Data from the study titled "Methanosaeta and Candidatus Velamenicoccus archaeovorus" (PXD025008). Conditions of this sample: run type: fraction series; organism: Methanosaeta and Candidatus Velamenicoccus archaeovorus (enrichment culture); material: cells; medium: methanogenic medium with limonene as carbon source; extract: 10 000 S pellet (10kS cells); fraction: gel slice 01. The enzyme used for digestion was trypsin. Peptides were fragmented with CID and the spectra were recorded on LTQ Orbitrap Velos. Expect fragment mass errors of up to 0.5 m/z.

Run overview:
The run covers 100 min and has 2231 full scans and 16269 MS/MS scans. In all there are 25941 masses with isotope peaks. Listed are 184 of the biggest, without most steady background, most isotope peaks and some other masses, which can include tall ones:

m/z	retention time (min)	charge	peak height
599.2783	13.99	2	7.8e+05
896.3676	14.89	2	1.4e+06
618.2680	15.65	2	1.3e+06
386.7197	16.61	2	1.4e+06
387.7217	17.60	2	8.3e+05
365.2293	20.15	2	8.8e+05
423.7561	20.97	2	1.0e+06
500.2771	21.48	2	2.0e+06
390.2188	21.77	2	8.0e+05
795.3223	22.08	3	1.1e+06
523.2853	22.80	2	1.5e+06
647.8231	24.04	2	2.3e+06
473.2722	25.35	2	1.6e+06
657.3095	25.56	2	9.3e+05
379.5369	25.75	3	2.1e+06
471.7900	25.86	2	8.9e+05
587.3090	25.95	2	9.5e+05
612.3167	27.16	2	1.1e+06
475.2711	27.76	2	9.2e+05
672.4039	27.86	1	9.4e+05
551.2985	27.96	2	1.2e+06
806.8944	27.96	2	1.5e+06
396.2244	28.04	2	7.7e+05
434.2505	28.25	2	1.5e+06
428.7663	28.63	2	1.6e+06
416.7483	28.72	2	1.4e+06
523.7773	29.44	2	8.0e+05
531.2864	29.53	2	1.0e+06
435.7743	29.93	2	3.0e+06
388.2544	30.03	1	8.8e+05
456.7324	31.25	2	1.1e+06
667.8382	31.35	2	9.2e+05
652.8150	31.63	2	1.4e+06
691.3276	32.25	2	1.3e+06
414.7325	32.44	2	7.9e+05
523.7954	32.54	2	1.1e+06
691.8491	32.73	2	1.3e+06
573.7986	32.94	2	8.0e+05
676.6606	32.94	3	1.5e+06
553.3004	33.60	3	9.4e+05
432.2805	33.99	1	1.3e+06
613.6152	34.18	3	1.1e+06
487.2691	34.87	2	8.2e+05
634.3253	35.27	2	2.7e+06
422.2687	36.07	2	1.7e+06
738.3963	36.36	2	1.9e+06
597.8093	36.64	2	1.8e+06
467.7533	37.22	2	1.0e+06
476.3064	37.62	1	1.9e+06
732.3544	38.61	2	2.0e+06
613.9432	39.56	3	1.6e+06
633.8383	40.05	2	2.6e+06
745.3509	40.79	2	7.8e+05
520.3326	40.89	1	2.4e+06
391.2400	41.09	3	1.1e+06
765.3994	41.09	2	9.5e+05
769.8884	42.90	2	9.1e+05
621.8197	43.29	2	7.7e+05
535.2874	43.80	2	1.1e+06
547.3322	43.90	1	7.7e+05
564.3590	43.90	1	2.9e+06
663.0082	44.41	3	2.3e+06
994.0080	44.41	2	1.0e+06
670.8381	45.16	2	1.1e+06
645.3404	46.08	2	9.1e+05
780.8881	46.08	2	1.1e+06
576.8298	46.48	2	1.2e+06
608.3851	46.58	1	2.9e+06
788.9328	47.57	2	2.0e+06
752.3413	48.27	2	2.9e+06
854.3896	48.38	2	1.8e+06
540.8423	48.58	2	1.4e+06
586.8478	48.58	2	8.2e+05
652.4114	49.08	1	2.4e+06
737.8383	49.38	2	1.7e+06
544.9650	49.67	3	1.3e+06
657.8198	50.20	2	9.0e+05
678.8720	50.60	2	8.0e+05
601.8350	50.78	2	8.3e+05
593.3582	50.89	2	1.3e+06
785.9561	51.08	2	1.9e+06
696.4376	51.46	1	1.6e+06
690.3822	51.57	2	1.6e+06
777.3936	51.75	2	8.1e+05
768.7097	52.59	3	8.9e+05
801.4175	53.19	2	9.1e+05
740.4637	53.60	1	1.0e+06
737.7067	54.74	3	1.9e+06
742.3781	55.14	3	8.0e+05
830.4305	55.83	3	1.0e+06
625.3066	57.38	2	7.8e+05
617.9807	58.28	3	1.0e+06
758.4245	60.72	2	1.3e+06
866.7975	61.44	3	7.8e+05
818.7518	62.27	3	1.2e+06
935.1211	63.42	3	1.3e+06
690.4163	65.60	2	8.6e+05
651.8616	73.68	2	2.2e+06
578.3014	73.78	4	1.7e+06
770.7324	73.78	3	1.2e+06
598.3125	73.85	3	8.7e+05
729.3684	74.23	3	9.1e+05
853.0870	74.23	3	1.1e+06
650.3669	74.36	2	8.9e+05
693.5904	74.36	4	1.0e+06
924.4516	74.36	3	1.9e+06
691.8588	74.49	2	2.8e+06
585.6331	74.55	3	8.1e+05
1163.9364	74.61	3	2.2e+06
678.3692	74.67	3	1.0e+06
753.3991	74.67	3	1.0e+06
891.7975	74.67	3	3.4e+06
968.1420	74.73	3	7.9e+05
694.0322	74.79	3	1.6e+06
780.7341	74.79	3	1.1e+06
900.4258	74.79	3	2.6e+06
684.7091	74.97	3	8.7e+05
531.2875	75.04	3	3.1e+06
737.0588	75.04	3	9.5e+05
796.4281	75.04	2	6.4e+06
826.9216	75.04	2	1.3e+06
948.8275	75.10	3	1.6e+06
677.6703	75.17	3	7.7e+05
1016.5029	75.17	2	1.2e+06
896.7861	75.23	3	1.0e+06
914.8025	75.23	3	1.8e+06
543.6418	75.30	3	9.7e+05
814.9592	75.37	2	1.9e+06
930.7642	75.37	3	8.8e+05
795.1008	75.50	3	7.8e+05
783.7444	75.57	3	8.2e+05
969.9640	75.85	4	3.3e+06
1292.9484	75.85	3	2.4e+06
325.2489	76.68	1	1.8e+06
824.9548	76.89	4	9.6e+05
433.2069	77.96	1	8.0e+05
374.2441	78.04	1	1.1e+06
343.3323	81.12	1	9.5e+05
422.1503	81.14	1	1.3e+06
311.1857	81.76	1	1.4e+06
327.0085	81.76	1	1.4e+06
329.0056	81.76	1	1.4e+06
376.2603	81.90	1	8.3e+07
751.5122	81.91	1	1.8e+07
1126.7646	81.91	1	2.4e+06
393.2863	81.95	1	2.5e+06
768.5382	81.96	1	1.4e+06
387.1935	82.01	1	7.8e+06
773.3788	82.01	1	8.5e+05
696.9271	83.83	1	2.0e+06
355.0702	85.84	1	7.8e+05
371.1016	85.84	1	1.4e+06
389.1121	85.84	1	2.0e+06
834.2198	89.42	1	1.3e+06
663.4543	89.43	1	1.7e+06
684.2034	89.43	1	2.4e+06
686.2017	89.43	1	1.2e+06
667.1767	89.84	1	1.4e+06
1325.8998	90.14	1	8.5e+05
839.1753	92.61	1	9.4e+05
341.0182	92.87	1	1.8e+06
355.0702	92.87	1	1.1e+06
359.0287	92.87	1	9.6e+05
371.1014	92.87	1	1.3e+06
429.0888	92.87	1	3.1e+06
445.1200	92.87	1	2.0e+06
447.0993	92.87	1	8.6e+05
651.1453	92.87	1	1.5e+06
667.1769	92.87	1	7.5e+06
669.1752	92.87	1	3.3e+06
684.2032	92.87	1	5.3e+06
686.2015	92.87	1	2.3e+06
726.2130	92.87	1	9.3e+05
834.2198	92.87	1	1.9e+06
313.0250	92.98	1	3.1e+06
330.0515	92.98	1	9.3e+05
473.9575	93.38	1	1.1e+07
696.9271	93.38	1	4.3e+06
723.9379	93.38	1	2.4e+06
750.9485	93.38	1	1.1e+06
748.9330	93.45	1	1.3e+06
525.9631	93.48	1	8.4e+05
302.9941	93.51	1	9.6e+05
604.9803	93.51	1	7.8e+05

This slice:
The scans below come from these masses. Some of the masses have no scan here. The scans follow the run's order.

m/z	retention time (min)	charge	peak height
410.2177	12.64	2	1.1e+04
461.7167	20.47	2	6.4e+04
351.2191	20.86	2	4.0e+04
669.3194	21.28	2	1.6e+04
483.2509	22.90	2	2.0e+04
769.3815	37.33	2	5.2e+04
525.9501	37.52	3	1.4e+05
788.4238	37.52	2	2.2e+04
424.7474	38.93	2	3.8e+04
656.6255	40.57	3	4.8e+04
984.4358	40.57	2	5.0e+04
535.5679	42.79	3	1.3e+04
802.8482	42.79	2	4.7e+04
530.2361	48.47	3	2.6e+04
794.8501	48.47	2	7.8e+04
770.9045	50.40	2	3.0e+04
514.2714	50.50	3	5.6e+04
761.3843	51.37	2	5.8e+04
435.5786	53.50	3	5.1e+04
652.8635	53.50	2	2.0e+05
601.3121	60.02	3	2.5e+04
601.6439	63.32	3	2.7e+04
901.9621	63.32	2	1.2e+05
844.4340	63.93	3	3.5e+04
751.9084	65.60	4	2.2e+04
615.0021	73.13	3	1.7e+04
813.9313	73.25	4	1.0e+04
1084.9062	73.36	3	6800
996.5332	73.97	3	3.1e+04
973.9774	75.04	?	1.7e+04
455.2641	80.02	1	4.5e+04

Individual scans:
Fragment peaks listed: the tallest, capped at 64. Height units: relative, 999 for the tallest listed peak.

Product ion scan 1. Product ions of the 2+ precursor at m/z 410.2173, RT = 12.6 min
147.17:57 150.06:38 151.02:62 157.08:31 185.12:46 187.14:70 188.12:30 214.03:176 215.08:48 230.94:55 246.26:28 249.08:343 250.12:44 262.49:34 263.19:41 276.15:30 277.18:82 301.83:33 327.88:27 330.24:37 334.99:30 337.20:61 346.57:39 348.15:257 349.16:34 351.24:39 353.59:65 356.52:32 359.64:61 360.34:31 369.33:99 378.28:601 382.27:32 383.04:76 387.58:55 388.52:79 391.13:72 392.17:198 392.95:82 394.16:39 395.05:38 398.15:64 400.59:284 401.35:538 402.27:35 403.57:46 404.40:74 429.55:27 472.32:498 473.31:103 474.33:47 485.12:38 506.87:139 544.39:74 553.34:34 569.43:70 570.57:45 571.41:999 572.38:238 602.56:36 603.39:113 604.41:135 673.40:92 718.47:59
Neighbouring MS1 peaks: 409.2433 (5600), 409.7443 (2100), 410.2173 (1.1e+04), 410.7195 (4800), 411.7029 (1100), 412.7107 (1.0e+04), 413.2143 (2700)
Interpretation: TM[+15.9949]VPVEK
Chance of being right: 0.80
Other candidates: -
Peak assignments: y5 (571.41); p-H2O^2 (401.35); y4 (472.32); b2 (249.08); b3 (348.15); y5 iso1 (572.38); y4 iso1 (473.31); b6 (673.40); y5-H2O^2 (277.18); b5 (544.39); y6 (718.47); y1 (147.17); b3-H2O (330.24); y5-H2O (553.34); y2 (276.15)

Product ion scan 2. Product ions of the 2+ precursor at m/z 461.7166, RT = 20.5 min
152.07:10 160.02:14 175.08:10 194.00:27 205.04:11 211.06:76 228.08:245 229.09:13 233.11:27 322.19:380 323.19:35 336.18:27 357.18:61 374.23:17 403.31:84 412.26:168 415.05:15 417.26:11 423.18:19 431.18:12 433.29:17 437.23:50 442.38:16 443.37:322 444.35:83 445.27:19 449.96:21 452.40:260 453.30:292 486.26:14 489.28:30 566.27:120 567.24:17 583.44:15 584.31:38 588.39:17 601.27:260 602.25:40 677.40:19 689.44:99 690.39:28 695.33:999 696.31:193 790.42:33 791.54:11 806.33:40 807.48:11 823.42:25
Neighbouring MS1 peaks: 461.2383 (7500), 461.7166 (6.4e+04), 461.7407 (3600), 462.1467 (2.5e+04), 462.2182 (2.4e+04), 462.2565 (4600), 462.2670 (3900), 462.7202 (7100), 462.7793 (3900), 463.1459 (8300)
Interpretation: VQEEDFR
Chance of being right: 0.99
Other candidates: -
Peak assignments: y5 (695.33); y2 (322.19); b5 (601.27); b2 (228.08); y5 iso1 (696.31); y6^2 (412.26); y4 (566.27); y6-H2O^2 (403.31); b2-NH3 (211.06); b3 (357.18); y3 (437.23); y6-NH3 (806.33); b5 iso1 (602.25); b5-NH3 (584.31); y6 (823.42); y4 iso1 (567.24); b4 (486.26); y6-NH3 iso1 (807.48); y1 (175.08)

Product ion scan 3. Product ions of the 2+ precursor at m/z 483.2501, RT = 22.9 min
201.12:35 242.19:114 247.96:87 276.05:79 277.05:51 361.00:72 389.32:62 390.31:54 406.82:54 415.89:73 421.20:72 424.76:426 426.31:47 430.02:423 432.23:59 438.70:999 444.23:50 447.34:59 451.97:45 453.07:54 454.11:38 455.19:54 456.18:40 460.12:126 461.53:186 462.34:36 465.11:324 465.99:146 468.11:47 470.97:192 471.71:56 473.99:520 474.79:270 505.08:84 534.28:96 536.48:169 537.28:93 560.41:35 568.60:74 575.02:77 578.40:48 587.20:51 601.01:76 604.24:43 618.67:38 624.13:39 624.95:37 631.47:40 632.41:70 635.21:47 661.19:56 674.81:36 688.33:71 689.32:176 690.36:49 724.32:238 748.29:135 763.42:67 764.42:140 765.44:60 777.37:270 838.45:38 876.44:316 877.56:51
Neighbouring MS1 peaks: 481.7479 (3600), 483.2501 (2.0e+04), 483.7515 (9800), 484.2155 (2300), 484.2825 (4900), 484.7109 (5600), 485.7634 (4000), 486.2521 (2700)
Interpretation: no reliable match

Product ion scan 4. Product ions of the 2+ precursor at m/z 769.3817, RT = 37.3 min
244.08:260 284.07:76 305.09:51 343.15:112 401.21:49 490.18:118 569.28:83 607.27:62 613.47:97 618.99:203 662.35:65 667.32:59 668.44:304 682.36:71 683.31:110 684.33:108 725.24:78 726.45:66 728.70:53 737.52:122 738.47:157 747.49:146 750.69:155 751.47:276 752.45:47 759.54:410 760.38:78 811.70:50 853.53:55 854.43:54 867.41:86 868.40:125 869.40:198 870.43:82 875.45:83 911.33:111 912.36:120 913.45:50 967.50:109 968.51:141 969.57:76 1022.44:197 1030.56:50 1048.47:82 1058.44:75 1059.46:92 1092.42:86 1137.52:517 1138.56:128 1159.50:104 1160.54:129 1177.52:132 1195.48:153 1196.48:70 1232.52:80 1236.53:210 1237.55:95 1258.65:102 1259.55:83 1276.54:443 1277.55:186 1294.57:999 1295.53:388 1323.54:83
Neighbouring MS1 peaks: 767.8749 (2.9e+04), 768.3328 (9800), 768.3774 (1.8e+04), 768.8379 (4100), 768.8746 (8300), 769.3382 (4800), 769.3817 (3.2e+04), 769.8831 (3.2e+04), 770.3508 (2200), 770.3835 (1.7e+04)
Interpretation: TTVVDM[+15.9949]QQEFVPK
Chance of being right: 0.99
Other candidates: -
Peak assignments: b11 (1294.57); y9 (1137.52); b11-H2O (1276.54); b11 iso1 (1295.53); y11^2 (668.44); y2 (244.08); y10 (1236.53); y10^2 (618.99); y8 (1022.44); b10 (1195.48); y6 (747.49); b10-H2O (1177.52); y9 iso1 (1138.56); y4 (490.18); y3 (343.15); y10 iso1 (1237.55); y7 (875.45); y9^2 (569.28); b9 (1048.47); b3-H2O (284.07); b10 iso1 (1196.48); b4 (401.21)

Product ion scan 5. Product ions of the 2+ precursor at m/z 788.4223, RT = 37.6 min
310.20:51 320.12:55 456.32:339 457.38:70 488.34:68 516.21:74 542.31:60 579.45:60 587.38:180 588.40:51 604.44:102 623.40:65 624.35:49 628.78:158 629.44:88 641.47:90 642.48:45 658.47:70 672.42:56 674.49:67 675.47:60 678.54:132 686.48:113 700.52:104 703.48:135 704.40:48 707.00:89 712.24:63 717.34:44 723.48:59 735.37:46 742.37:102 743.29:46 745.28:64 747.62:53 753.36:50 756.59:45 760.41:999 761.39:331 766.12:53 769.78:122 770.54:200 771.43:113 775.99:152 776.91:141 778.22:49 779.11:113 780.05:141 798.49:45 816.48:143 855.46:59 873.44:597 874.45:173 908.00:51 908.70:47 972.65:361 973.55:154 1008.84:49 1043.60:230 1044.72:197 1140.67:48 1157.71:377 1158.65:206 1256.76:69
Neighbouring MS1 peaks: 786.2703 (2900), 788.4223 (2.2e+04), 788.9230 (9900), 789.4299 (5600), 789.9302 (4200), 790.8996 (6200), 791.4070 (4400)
Interpretation: YGVVNAVLPSGEKDK
Chance of being right: 0.99
Other candidates: -
Peak assignments: y7 (760.41); y8 (873.44); y11 (1157.71); y9 (972.65); y7 iso1 (761.39); y10 (1043.60); y11 iso1 (1158.65); b6-NH3 (587.38); y8 iso1 (874.45); y12^2 (628.78); y9 iso1 (973.55); b8 (816.48); b7 (703.48); y13^2 (678.54); b7-NH3 (686.48); y7-H2O (742.37); b6 (604.44); b5-NH3 (516.21); y12 (1256.76); y11^2 (579.45); y8-H2O (855.46); b3 (320.12); b6-NH3 iso1 (588.40); b7 iso1 (704.40); y11-NH3 (1140.67); b8-H2O (798.49)

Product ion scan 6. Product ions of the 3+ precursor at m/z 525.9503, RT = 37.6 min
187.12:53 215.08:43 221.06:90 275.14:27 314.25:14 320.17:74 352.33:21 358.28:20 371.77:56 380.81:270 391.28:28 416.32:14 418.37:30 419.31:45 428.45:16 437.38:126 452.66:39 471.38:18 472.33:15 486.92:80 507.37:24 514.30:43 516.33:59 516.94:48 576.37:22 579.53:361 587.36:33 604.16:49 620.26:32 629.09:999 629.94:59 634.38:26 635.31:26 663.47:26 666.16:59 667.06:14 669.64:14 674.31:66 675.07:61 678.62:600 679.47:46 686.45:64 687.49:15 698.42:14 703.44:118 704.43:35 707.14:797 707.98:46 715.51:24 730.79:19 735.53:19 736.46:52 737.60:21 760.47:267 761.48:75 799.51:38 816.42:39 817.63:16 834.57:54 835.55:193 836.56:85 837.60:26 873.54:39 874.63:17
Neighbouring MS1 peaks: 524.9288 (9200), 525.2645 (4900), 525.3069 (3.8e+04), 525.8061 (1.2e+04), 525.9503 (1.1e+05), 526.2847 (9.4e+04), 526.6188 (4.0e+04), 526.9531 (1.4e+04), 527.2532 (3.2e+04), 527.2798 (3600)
Same neutral mass as scan 5, in a different charge state and at about the same time. Recurring here: scan 5's b3, b7, b8, y7, y8, y11^2, y12^2 and y13^2.
Interpretation: YGVVNAVLPSGEKDK
Chance of being right: 0.99
Other candidates: -
Peak assignments: y12^2 (629.09); y14^2 (707.14); y13^2 (678.62); y11^2 (579.53); y7^2 (380.81); y7 (760.47); y8^2 (437.38); b7 (703.44); b2 (221.06); y9^2 (486.92); y7 iso1 (761.48); b3 (320.17); b4 (419.31); y8 (873.54); b8 (816.42); b7 iso1 (704.43); y6 (663.47); b14^2 (715.51); y8 iso1 (874.63)

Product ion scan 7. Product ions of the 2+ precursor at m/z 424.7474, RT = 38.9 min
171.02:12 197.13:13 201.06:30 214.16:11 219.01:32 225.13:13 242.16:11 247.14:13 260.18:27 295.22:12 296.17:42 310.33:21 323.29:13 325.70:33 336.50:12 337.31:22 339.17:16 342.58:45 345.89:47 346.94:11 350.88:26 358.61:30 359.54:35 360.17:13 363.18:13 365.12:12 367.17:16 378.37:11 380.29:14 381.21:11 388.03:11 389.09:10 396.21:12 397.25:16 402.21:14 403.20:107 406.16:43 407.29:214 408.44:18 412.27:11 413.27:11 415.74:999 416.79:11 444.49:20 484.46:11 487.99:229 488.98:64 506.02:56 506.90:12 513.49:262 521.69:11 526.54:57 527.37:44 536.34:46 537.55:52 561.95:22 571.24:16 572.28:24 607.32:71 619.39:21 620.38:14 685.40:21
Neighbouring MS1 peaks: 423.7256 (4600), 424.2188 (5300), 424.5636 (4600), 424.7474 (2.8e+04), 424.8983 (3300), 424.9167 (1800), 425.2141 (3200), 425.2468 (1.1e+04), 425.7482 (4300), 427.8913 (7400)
Interpretation: QIAEFLK
Chance of being right: 0.70
Other candidates: -
Peak assignments: p-H2O^2 (415.74); y3 (407.29); y5 (607.32); y4 (536.34); b3-NH3 (296.17); y2 (260.18); b5-NH3 (572.28); b6-NH3 (685.40); y3 iso1 (408.44)

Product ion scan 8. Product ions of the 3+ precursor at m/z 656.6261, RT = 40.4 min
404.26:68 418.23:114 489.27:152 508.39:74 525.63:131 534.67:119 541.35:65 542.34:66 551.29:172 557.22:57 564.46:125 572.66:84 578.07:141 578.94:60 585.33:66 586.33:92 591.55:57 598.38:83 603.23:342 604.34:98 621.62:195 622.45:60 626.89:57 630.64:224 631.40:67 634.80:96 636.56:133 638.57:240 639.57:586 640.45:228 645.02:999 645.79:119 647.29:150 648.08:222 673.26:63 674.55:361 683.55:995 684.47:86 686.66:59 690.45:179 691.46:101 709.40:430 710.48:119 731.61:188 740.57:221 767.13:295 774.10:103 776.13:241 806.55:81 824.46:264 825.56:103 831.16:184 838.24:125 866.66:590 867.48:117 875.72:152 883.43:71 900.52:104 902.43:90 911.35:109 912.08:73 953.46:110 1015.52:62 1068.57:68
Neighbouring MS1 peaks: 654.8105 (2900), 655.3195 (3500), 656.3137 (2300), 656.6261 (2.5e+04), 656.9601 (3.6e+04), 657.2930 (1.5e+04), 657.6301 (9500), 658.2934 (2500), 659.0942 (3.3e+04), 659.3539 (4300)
Interpretation: SMAQANSPLDEDGTFQEK
Chance of being right: 0.99
Other candidates: -
Peak assignments: y12^2 (683.55); y16-H2O^2 (866.66); y11^2 (639.57); y6 (709.40); y12-H2O^2 (674.55); b6 (603.23); y7 (824.46); y14^2 (776.13); y13^2 (740.57); b7 (690.45); y4 (551.29); b5 (489.27); y16^2 (875.72); y9^2 (534.67); y6 iso1 (710.48); b4 (418.23); y8 (953.46); b17^2 (911.35); b9 (900.52); y7 iso1 (825.56); b7 iso1 (691.46); b6 iso1 (604.34); b17-H2O^2 (902.43); b10^2 (508.39); b9-NH3 (883.43); y3 (404.26); y9 (1068.57); b6-H2O (585.33); b7-NH3 (673.26); b10 (1015.52); y10^2 (591.55)

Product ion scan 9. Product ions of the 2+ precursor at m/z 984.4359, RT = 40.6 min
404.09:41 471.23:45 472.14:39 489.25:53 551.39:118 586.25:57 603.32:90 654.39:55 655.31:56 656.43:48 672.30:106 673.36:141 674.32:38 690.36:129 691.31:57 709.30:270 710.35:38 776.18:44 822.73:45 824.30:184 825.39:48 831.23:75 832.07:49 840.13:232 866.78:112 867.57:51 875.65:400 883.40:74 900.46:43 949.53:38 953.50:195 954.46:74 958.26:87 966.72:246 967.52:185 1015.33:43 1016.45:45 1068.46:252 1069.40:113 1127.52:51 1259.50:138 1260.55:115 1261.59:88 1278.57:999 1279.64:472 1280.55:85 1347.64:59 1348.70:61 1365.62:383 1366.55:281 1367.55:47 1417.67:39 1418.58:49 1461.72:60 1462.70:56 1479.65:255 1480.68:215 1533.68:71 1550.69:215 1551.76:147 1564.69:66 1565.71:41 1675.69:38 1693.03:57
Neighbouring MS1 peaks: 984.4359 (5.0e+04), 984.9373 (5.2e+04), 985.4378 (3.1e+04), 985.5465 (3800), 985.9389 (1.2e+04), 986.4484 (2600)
Same neutral mass as scan 8, in a different charge state and at about the same time. Shared peaks include scan 8's b10, y3, y4, y6, y7, y8, y9 and y16^2.
Interpretation: SMAQANSPLDEDGTFQEK
Chance of being right: 0.99
Other candidates: -
Peak assignments: y11 (1278.57); y11 iso1 (1279.64); y16^2 (875.65); y12 (1365.62); y12 iso1 (1366.55); y6 (709.30); y13 (1479.65); y9 (1068.46); y15^2 (840.13); y13 iso1 (1480.68); y14 (1550.69); y8 (953.50); y7 (824.30); y14 iso1 (1551.76); b7-NH3 (673.36); b12 (1259.50); b7 (690.36); y4 (551.39); y9 iso1 (1069.40); b7-H2O (672.30); b6 (603.32); b9-NH3 (883.40); y8 iso1 (954.46); y14-NH3 (1533.68); b15 (1564.69); y12-NH3 (1348.70); y13-H2O (1461.72); y12-H2O (1347.64); b6-NH3 (586.25); b5 (489.25); b11-NH3 (1127.52); y7 iso1 (825.39); b5-H2O (471.23); b9 (900.46); b10 (1015.33); b15 iso1 (1565.71); y3 (404.09); b14 (1417.67); b7-NH3 iso1 (674.32); b16-NH3 (1675.69); y6 iso1 (710.35)

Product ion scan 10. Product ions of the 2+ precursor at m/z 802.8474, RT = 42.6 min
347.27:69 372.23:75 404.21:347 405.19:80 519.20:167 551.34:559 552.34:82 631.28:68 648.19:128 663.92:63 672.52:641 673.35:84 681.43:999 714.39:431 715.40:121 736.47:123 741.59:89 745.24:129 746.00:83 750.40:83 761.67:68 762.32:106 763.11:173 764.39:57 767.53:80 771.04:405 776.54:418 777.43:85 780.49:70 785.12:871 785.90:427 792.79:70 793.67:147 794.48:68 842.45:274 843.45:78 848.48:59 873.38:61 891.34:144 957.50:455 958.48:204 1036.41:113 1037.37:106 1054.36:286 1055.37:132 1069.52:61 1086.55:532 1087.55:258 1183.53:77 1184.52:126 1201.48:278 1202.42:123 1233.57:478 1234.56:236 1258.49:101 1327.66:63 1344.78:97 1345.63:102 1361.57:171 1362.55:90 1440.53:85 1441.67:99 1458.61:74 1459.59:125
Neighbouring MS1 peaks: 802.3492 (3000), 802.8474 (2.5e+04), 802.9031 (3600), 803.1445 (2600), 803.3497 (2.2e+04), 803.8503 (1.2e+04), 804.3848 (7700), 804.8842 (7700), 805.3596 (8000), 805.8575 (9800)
Interpretation: DQQM[+15.9949]EDQYFGSIK
Chance of being right: 0.99
Other candidates: -
Peak assignments: y11^2 (681.43); y5 (551.34); y9 (1086.55); y10 (1233.57); y8 (957.50); y6 (714.39); y4 (404.21); b8 (1054.36); b9 (1201.48); y7 (842.45); y9 iso1 (1087.55); y10 iso1 (1234.56); y8 iso1 (958.48); y11 (1361.57); b4 (519.20); p-H2O^2 (793.67); b7 (891.34); b8 iso1 (1055.37); b6-H2O (745.24); b5 (648.19); b9-NH3 (1184.52); b9 iso1 (1202.42); y12-H2O^2 (736.47); y6 iso1 (715.40); b8-H2O (1036.41); b11 (1345.63); b10 (1258.49); b12-NH3 (1441.67); y11 iso1 (1362.55); b12-H2O (1440.53); y5 iso1 (552.34); y4 iso1 (405.19); y7 iso1 (843.45); b9-H2O (1183.53); b3 (372.23); b12 (1458.61); y3 (347.27); b5-NH3 (631.28); y9-NH3 (1069.52); b7-H2O (873.38)

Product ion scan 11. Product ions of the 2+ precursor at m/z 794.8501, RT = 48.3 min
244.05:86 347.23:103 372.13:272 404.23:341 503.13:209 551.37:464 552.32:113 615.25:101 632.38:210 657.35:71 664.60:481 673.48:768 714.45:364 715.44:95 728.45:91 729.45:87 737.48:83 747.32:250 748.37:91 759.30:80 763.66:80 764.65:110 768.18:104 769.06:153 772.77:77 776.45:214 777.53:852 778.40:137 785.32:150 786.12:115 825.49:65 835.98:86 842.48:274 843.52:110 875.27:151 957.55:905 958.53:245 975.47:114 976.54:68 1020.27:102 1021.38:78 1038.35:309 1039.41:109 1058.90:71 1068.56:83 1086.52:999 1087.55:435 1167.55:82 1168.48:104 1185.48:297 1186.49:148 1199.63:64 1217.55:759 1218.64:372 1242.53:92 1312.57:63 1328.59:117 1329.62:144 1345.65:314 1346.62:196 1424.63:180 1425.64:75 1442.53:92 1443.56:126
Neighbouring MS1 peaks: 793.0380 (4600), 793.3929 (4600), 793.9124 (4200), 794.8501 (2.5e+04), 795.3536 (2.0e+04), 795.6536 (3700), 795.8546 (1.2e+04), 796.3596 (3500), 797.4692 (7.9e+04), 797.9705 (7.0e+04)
Against scan 10, the neutral mass is about 15.99 Da lighter. The peaks in common include scan 10's b3, y3, y4, y5, y6, y7, y8 and y9. Shifted by that mass: scan 10's b4 to 503.13, b5 to 632.38, b7 to 875.27, b8 to 1038.35, b9 to 1185.48.
Interpretation: DQQMEDQYFGSIK
Chance of being right: 0.99
Other candidates: -
Peak assignments: y9 (1086.52); y8 (957.55); y11^2 (673.48); y10 (1217.55); y5 (551.37); y9 iso1 (1087.55); y10 iso1 (1218.64); y6 (714.45); y4 (404.23); y11 (1345.65); b8 (1038.35); b9 (1185.48); y7 (842.48); b3 (372.13); b6 (747.32); y8 iso1 (958.53); b5 (632.38); b4 (503.13); y11 iso1 (1346.62); b12-H2O (1424.63); b7 (875.27); b9 iso1 (1186.49); b11 (1329.62); y11-NH3 (1328.59); y5 iso1 (552.32); y7 iso1 (843.52); b8 iso1 (1039.41); b9-NH3 (1168.48); y3 (347.23); b5-NH3 (615.25); y6 iso1 (715.44); b12 (1442.53); b10 (1242.53); b6 iso1 (748.37); b2 (244.05); y12^2 (737.48); y9-H2O (1068.56); b9-H2O (1167.55); y7-NH3 (825.49); y10-H2O (1199.63); b11-NH3 (1312.57)

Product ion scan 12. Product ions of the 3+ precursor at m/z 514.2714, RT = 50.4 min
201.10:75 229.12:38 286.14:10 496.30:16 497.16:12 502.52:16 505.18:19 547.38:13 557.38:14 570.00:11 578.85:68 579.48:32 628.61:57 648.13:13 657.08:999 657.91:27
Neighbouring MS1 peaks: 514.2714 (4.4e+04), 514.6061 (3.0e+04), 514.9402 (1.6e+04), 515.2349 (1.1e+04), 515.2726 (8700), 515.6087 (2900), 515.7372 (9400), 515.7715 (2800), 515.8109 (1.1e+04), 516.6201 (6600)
Interpretation: DLGVELHETPVGFK
Chance of being right: 0.90
Other candidates: -
Peak assignments: y12^2 (657.08); a2 (201.10); y10^2 (578.85); y11^2 (628.61); b2 (229.12)

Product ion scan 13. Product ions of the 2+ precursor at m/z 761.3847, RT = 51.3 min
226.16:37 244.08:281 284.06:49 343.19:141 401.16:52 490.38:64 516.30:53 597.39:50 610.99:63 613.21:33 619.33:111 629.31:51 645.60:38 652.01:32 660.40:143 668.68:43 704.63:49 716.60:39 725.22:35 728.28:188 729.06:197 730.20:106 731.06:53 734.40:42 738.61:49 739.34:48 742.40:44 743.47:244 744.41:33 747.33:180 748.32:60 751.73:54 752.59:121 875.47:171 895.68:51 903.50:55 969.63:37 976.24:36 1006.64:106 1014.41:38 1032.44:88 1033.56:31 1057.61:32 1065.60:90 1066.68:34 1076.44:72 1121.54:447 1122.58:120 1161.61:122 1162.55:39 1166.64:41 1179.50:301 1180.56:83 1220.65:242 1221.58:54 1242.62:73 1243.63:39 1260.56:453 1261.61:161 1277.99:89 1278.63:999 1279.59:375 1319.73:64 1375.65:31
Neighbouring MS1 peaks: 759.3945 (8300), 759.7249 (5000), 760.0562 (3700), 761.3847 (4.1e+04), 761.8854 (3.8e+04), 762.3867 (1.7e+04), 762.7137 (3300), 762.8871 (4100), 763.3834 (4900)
Against scan 4, this peptide measures about 15.99 Da lighter. Recurring here: scan 4's b4, y2, y3, y4, y6 and y7. Shifted by that mass: scan 4's b9 to 1032.44, b10 to 1179.50, b11 to 1278.63, y8 to 1006.64, y9 to 1121.54.
Interpretation: TTVVDMQQEFVPK
Chance of being right: 0.99
Other candidates: -
Peak assignments: b11 (1278.63); b11-H2O (1260.56); y9 (1121.54); b11 iso1 (1279.59); b10 (1179.50); y2 (244.08); y10 (1220.65); y6 (747.33); y7 (875.47); y11^2 (660.40); y3 (343.19); b10-H2O (1161.61); p-H2O^2 (752.59); y9 iso1 (1122.58); y5 (619.33); y8 (1006.64); b9 (1032.44); b10 iso1 (1180.56); y4 (490.38); y11 (1319.73); y10^2 (610.99); y6 iso1 (748.32); b8 (903.50); y10 iso1 (1221.58); b5 (516.30); b4 (401.16); b6-H2O (629.31); b3-H2O (284.06); b9-H2O (1014.41); y2-H2O (226.16); b12 (1375.65); b9 iso1 (1033.56)

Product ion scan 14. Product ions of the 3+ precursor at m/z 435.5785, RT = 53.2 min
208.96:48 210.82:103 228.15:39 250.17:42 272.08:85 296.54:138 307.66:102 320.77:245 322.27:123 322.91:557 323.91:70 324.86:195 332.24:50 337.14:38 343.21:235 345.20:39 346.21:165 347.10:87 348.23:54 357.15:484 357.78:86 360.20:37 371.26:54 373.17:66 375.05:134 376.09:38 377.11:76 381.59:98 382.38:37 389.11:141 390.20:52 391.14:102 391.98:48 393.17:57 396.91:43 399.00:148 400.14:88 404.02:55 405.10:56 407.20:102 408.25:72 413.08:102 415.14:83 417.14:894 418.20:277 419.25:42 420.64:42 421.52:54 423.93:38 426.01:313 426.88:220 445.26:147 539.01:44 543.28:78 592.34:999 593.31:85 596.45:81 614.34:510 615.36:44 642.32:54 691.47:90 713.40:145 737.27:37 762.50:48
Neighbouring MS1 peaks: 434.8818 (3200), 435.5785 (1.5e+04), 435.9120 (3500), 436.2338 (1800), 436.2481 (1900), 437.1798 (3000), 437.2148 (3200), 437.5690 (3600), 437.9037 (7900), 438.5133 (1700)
Interpretation: LDSVQAVFLNAK
Chance of being right: 0.99
Other candidates: -
Peak assignments: y5 (592.34); b6 (614.34); b7^2 (357.15); y6^2 (346.21); y4 (445.26); b7 (713.40); b6^2 (307.66); y7^2 (381.59); y6 (691.47); y5 iso1 (593.31); b4 (415.14); y11^2 (596.45); b5 (543.28); y3 (332.24); y7 (762.50); b6 iso1 (615.36); y10^2 (539.01)

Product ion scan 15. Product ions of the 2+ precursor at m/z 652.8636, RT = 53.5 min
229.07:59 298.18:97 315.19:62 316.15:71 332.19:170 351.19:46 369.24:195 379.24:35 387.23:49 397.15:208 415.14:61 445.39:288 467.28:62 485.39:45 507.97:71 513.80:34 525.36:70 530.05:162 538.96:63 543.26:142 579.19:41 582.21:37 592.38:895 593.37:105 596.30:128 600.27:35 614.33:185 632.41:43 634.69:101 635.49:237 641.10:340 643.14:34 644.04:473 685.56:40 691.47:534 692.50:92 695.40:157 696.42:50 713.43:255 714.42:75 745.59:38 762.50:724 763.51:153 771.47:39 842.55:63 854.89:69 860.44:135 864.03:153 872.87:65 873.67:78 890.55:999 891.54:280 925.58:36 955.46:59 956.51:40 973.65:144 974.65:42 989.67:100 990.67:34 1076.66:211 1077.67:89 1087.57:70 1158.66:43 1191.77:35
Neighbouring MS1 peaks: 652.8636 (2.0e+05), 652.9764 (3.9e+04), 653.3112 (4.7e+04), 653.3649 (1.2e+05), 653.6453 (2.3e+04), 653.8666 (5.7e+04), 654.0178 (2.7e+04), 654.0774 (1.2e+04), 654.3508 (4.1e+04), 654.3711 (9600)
Same neutral mass as scan 14, in a different charge state and at about the same time. Recurring here: scan 14's b6, b7, y3, y4, y5, y6, y7 and y10^2.
Interpretation: LDSVQAVFLNAK
Chance of being right: 0.99
Other candidates: -
Peak assignments: y8 (890.55); y5 (592.38); y7 (762.50); y6 (691.47); p-H2O^2 (644.04); y4 (445.39); y8 iso1 (891.54); b7 (713.43); y10 (1076.66); b4-H2O (397.15); b6 (614.33); y3 (332.19); y10-H2O^2 (530.05); b7-H2O (695.40); y7 iso1 (763.51); b9 (973.65); b5 (543.26); b8 (860.44); b6-H2O (596.30); y5 iso1 (593.37); y9 (989.67); b3-H2O (298.18); y6 iso1 (692.50); y10 iso1 (1077.67); b7 iso1 (714.42); b3 (316.15); b5-H2O (525.36); b10 (1087.57); y10^2 (538.96); b8-H2O (842.55); y3-NH3 (315.19); b4 (415.14); b2 (229.07); a4 (387.23); b11 (1158.66); b9 iso1 (974.65); y11 (1191.77); y9 iso1 (990.67)

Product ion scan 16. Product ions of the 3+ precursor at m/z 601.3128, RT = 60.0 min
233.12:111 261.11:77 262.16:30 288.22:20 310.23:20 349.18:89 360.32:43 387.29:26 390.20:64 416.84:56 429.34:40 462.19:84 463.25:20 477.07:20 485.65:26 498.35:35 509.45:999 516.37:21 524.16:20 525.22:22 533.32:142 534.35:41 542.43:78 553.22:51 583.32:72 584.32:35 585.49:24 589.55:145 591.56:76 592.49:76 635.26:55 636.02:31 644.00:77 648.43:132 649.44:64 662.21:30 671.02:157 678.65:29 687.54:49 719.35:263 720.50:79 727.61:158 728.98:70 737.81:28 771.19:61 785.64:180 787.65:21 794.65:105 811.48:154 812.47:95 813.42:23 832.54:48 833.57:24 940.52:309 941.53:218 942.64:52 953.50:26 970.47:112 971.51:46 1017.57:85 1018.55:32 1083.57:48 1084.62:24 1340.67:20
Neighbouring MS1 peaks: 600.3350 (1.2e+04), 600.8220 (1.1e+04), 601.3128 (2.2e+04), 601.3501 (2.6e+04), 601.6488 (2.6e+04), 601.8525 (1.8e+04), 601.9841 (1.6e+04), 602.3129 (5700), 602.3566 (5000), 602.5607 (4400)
Interpretation: ITITSPNGGEIWAISDK
Chance of being right: 0.99
Other candidates: -
Peak assignments: y9^2 (509.45); y6 (719.35); y15-H2O^2 (785.64); b14^2 (727.61); b13^2 (671.02); y5 (533.32); b10 (970.47); y15^2 (794.65); y3 (349.18); y4 (462.19); y6 iso1 (720.50); b11^2 (542.43); y12^2 (644.00); y7^2 (416.84); y13^2 (687.54); b11 (1083.57); y7 (832.54); b10 iso1 (971.51); y6^2 (360.32); y5 iso1 (534.35); b4 (429.34); b5-H2O (498.35); y14^2 (737.81); b10-NH3 (953.50); b11 iso1 (1084.62); y7 iso1 (833.57); b5 (516.37); b3-H2O (310.23); y4 iso1 (463.25); b13 (1340.67)

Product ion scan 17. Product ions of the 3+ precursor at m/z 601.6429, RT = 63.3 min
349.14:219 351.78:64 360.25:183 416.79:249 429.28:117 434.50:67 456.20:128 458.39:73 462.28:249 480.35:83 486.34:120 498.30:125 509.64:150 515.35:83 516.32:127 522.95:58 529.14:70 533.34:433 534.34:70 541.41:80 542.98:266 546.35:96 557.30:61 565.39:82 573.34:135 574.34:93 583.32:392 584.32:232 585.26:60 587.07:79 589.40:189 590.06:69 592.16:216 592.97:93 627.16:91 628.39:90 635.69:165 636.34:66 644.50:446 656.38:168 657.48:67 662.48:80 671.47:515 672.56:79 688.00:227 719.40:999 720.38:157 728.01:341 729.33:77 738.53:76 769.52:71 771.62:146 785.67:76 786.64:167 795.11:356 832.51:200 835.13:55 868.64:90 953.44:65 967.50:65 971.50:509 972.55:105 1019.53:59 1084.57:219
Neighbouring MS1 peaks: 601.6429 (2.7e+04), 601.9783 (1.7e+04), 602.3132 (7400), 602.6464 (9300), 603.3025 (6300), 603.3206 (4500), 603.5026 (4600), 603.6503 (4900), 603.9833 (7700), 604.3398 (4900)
Relative to scan 16, the neutral mass is about 0.99 Da heavier. Shared peaks include scan 16's y6, y6^2, y7, y7^2, y9^2, y12^2, y13^2 and y15^2.
Interpretation: ITITSPN[+0.9840]GGEIWAISDK
Chance of being right: 0.90
Other candidates: -
Peak assignments: y6 (719.40); b13^2 (671.47); b10 (971.50); y12^2 (644.50); y5 (533.34); y15^2 (795.11); b14^2 (728.01); b11^2 (542.98); y7^2 (416.79); y4 (462.28); y13^2 (688.00); b11 (1084.57); y3 (349.14); y7 (832.51); y6^2 (360.25); y6 iso1 (720.38); y9^2 (509.64); b15^2 (771.62); b5 (516.32); b5-H2O (498.30); b10^2 (486.34); b4 (429.28); b10 iso1 (972.55); y5-H2O (515.35); b13-H2O^2 (662.48); y14-H2O^2 (729.33); y14^2 (738.53); y5 iso1 (534.34); b10-H2O (953.44)

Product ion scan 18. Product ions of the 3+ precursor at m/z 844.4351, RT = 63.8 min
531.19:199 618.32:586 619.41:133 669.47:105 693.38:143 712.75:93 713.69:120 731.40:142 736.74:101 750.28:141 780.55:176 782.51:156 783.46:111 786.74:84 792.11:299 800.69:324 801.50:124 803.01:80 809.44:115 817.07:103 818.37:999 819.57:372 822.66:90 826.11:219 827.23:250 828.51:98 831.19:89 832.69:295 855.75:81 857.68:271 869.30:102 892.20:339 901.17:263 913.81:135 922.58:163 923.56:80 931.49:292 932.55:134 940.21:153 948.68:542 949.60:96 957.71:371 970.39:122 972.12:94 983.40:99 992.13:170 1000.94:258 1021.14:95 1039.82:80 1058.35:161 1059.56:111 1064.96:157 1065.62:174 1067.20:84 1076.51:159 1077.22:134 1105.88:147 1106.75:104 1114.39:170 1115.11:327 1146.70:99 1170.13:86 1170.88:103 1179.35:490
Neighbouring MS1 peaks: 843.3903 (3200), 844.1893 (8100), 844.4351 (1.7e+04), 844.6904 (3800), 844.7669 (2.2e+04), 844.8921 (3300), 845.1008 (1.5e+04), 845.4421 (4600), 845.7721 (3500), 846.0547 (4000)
Interpretation: RVNAIDLSNTDWSQISLSQVER
Chance of being right: 0.99
Other candidates: -
Peak assignments: y7 (818.37); y5 (618.32); b17-H2O^2 (948.68); b21^2 (1179.35); b17^2 (957.71); b14^2 (800.69); y8 (931.49); b15^2 (857.68); b16^2 (901.17); b18^2 (1000.94); y4 (531.19); b19^2 (1064.96); b7 (782.51); b12^2 (693.38); y6 (731.40); y8 iso1 (932.55); y5 iso1 (619.41); b6 (669.47); b8 (869.30); b13^2 (736.74); b9 (983.40); y10 (1146.70)

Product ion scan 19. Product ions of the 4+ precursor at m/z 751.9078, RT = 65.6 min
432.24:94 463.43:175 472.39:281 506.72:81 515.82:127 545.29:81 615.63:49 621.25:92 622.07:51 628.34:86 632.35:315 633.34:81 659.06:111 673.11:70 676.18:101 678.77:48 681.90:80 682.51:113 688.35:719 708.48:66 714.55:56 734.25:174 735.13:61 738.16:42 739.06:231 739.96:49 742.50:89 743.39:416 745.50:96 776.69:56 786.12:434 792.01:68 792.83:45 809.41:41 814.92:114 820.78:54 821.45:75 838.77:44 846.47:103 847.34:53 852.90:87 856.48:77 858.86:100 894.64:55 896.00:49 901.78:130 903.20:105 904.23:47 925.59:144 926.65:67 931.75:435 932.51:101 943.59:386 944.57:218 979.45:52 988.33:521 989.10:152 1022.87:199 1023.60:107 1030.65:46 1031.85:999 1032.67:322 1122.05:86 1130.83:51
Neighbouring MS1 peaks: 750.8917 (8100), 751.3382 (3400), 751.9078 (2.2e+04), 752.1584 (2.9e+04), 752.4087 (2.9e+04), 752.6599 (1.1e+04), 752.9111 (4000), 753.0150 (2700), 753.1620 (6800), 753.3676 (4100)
Interpretation: QFLEQLQKPHVDVIEGLSPTISIEQR
Chance of being right: 0.90
Other candidates: -
Peak assignments: b18^2 (1031.85); b18^3 (688.35); b17^2 (988.33); b16^2 (931.75); y8 (943.59); y5 (632.35); y8^2 (472.39); y8 iso1 (944.57); y8-H2O (925.59); b24^3 (901.78); y9^2 or b13-H2O^3 (515.82); b15^2 (903.20); y7 (846.47); y6 (745.50); y3 (432.24); b5-H2O (628.34); y4 (545.29); y5 iso1 (633.34); y8-H2O iso1 (926.65); y7 iso1 (847.34); b20^2 (1130.83); y9 (1030.65); b14^2 (838.77)

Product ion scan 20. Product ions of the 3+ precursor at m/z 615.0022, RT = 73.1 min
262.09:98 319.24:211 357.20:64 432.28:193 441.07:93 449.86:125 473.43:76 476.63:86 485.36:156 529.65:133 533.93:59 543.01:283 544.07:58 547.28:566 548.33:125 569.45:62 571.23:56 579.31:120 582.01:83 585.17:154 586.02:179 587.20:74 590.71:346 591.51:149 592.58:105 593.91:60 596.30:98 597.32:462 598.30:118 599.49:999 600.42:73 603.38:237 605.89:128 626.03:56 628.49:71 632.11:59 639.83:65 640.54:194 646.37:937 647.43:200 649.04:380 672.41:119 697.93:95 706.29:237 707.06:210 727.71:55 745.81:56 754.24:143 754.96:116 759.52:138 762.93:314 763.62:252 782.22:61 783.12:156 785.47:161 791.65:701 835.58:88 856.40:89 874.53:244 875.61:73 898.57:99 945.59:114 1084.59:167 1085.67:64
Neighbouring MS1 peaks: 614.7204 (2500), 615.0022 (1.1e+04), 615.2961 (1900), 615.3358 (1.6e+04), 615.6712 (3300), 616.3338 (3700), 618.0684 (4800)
Interpretation: DKNSNLLLADIVDIGSR
Chance of being right: 0.99
Other candidates: -
Peak assignments: b11^2 (599.49); y6 (646.37); b15^2 (791.65); y5 (547.28); b12^2 (649.04); b14^2 (762.93); b10^2 (543.01); y8 (874.53); b13^2 (706.29); y3 (319.24); y6 iso1 (647.43); y4 (432.28); b10 (1084.59); b7 (785.47); b9^2 (485.36); y7 (759.52); b8^2 (449.86); y5 iso1 (548.33); b6 (672.41); y9 (945.59); b8 (898.57); y2 (262.09); y9^2 (473.43); y8 iso1 (875.61); y6-H2O (628.49); b12-H2O^2 (639.83); b10 iso1 (1085.67); b10-H2O^2 (533.93)

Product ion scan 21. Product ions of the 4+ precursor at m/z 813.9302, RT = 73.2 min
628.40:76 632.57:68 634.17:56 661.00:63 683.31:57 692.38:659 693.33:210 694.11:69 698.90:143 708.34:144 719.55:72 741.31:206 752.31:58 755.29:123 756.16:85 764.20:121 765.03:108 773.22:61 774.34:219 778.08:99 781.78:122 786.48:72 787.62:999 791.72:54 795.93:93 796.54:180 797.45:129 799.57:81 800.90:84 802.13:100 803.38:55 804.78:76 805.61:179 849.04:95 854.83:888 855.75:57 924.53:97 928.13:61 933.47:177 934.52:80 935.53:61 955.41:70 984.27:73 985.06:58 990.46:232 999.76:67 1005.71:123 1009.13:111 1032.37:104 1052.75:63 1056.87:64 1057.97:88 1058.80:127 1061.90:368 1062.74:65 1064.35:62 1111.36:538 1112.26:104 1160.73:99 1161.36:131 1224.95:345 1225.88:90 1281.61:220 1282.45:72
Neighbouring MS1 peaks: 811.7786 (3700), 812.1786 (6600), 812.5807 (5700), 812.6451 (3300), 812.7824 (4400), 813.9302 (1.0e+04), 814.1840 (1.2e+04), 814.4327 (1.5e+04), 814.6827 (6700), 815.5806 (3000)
Interpretation: IDQFGVREPLIQIQGADQIVVQLPGM[+15.9949]TDR
Chance of being right: 0.90
Other candidates: -
Peak assignments: y6 (692.38); b20^2 (1111.36); b19^2 (1061.90); b22^2 (1224.95); b23^2 (1281.61); y6 iso1 (693.33); y7 (805.61); y8 (933.47); b12^2 (698.90); y27^3 (1009.13); b21^2 (1160.73); b7-NH3 or y15-H2O^2 (799.57); y8 iso1 (934.52)

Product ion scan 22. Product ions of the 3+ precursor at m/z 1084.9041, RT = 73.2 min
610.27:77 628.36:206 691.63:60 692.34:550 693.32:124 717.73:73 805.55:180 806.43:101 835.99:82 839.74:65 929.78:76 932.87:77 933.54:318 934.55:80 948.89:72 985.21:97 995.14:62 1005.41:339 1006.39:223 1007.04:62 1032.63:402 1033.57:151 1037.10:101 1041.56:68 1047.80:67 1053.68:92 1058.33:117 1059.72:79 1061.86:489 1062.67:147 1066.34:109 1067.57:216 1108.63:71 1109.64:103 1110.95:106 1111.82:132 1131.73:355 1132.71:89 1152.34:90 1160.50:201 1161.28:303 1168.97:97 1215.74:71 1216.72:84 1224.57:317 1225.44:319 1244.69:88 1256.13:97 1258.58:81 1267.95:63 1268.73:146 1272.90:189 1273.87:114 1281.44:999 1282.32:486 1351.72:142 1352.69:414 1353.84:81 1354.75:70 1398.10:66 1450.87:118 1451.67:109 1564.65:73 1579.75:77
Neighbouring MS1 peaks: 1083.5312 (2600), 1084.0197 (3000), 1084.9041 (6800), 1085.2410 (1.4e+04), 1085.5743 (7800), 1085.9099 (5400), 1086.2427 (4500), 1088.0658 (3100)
The same neutral mass as scan 21, in a different charge state and at about the same time. Recurring here: scan 21's b19^2, b22^2, b23^2, y6, y7 and y8.
Interpretation: IDQFGVREPLIQIQGADQIVVQLPGM[+15.9949]TDR
Chance of being right: 0.90
Other candidates: -
Peak assignments: b23^2 (1281.44); y6 (692.34); b19^2 (1061.86); y9 (1032.63); y10 (1131.73); b18^2 (1005.41); y8 (933.54); b22^2 (1224.57); y7 (805.55); y9 iso1 (1033.57); b11 (1268.73); y6 iso1 (693.32); y7 iso1 (806.43); y10 iso1 (1132.71); y11 (1244.69); y8 iso1 (934.55); b22-H2O^2 (1215.74)

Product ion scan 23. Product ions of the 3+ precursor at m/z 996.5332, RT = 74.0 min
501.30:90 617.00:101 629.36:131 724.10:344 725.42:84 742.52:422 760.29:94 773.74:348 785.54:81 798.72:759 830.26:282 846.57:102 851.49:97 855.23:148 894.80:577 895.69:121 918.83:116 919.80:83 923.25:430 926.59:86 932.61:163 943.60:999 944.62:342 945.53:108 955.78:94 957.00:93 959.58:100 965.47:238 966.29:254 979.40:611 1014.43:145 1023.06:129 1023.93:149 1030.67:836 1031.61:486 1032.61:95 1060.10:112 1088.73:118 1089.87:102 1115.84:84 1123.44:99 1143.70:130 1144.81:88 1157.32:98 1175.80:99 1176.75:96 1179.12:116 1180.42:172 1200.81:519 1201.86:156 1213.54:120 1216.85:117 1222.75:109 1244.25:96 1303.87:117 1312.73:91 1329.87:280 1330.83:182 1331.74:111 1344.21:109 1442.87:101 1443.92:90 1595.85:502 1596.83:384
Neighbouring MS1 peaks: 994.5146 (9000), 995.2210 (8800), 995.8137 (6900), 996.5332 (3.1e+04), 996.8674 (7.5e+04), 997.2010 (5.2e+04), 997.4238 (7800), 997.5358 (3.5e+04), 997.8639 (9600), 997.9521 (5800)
Against scan 19, the neutral mass is about 17.02 Da lighter. The peaks in common include that scan's y7, y8 and y9. Shifted by that mass, divided by the ion's charge: scan 19's b15^2 to 894.80, b16^2 to 923.25, b17^2 to 979.40, b18^2 to 1023.06.
Interpretation: [-17.0265]-QFLEQLQKPHVDVIEGLSPTISIEQR
Chance of being right: 0.99
Other candidates: -
Peak assignments: y8 (943.60); y9 (1030.67); b17^2 (979.40); b15^2 (894.80); y11 (1200.81); y9 iso1 (1031.61); b16^2 (923.25); b6 (742.52); b13^2 (773.74); b12^2 (724.10); y8 iso1 (944.62); b14^2 or y22^3 (830.26); y12 (1329.87); y12 iso1 (1330.83); y21^2 (1180.42); y11 iso1 (1201.86); b5 (629.36); y10 (1143.70); b18^2 (1023.06); a11 (1303.87); y7 (846.57); y13 (1442.87); b10^2 (617.00); y22^2 (1244.25); b4 (501.30); y13 iso1 (1443.92); y10 iso1 (1144.81); y8-NH3 (926.59); b6-NH3 (725.42)

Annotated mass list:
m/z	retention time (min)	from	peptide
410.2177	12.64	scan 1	TM[+15.9949]VPVEK (uncertain)
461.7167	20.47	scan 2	VQEEDFR
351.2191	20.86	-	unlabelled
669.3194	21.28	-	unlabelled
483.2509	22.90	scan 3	unlabelled
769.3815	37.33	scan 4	TTVVDM[+15.9949]QQEFVPK
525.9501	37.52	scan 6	YGVVNAVLPSGEKDK
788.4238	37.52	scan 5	YGVVNAVLPSGEKDK
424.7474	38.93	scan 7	QIAEFLK (uncertain)
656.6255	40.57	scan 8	SMAQANSPLDEDGTFQEK
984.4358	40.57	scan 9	SMAQANSPLDEDGTFQEK
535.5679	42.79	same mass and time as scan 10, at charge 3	DQQM[+15.9949]EDQYFGSIK
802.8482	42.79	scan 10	DQQM[+15.9949]EDQYFGSIK
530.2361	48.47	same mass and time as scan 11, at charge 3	DQQMEDQYFGSIK
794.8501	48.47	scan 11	DQQMEDQYFGSIK
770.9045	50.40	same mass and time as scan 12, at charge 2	DLGVELHETPVGFK
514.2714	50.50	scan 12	DLGVELHETPVGFK
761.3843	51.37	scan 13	TTVVDMQQEFVPK
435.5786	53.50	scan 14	LDSVQAVFLNAK
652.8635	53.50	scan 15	LDSVQAVFLNAK
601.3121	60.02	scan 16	ITITSPNGGEIWAISDK
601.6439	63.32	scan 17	ITITSPN[+0.9840]GGEIWAISDK
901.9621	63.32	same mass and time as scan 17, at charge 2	ITITSPN[+0.9840]GGEIWAISDK
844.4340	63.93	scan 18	RVNAIDLSNTDWSQISLSQVER
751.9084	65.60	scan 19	QFLEQLQKPHVDVIEGLSPTISIEQR
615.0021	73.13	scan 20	DKNSNLLLADIVDIGSR
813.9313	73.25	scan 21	IDQFGVREPLIQIQGADQIVVQLPGM[+15.9949]TDR
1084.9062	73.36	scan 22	IDQFGVREPLIQIQGADQIVVQLPGM[+15.9949]TDR
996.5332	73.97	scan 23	[-17.0265]-QFLEQLQKPHVDVIEGLSPTISIEQR
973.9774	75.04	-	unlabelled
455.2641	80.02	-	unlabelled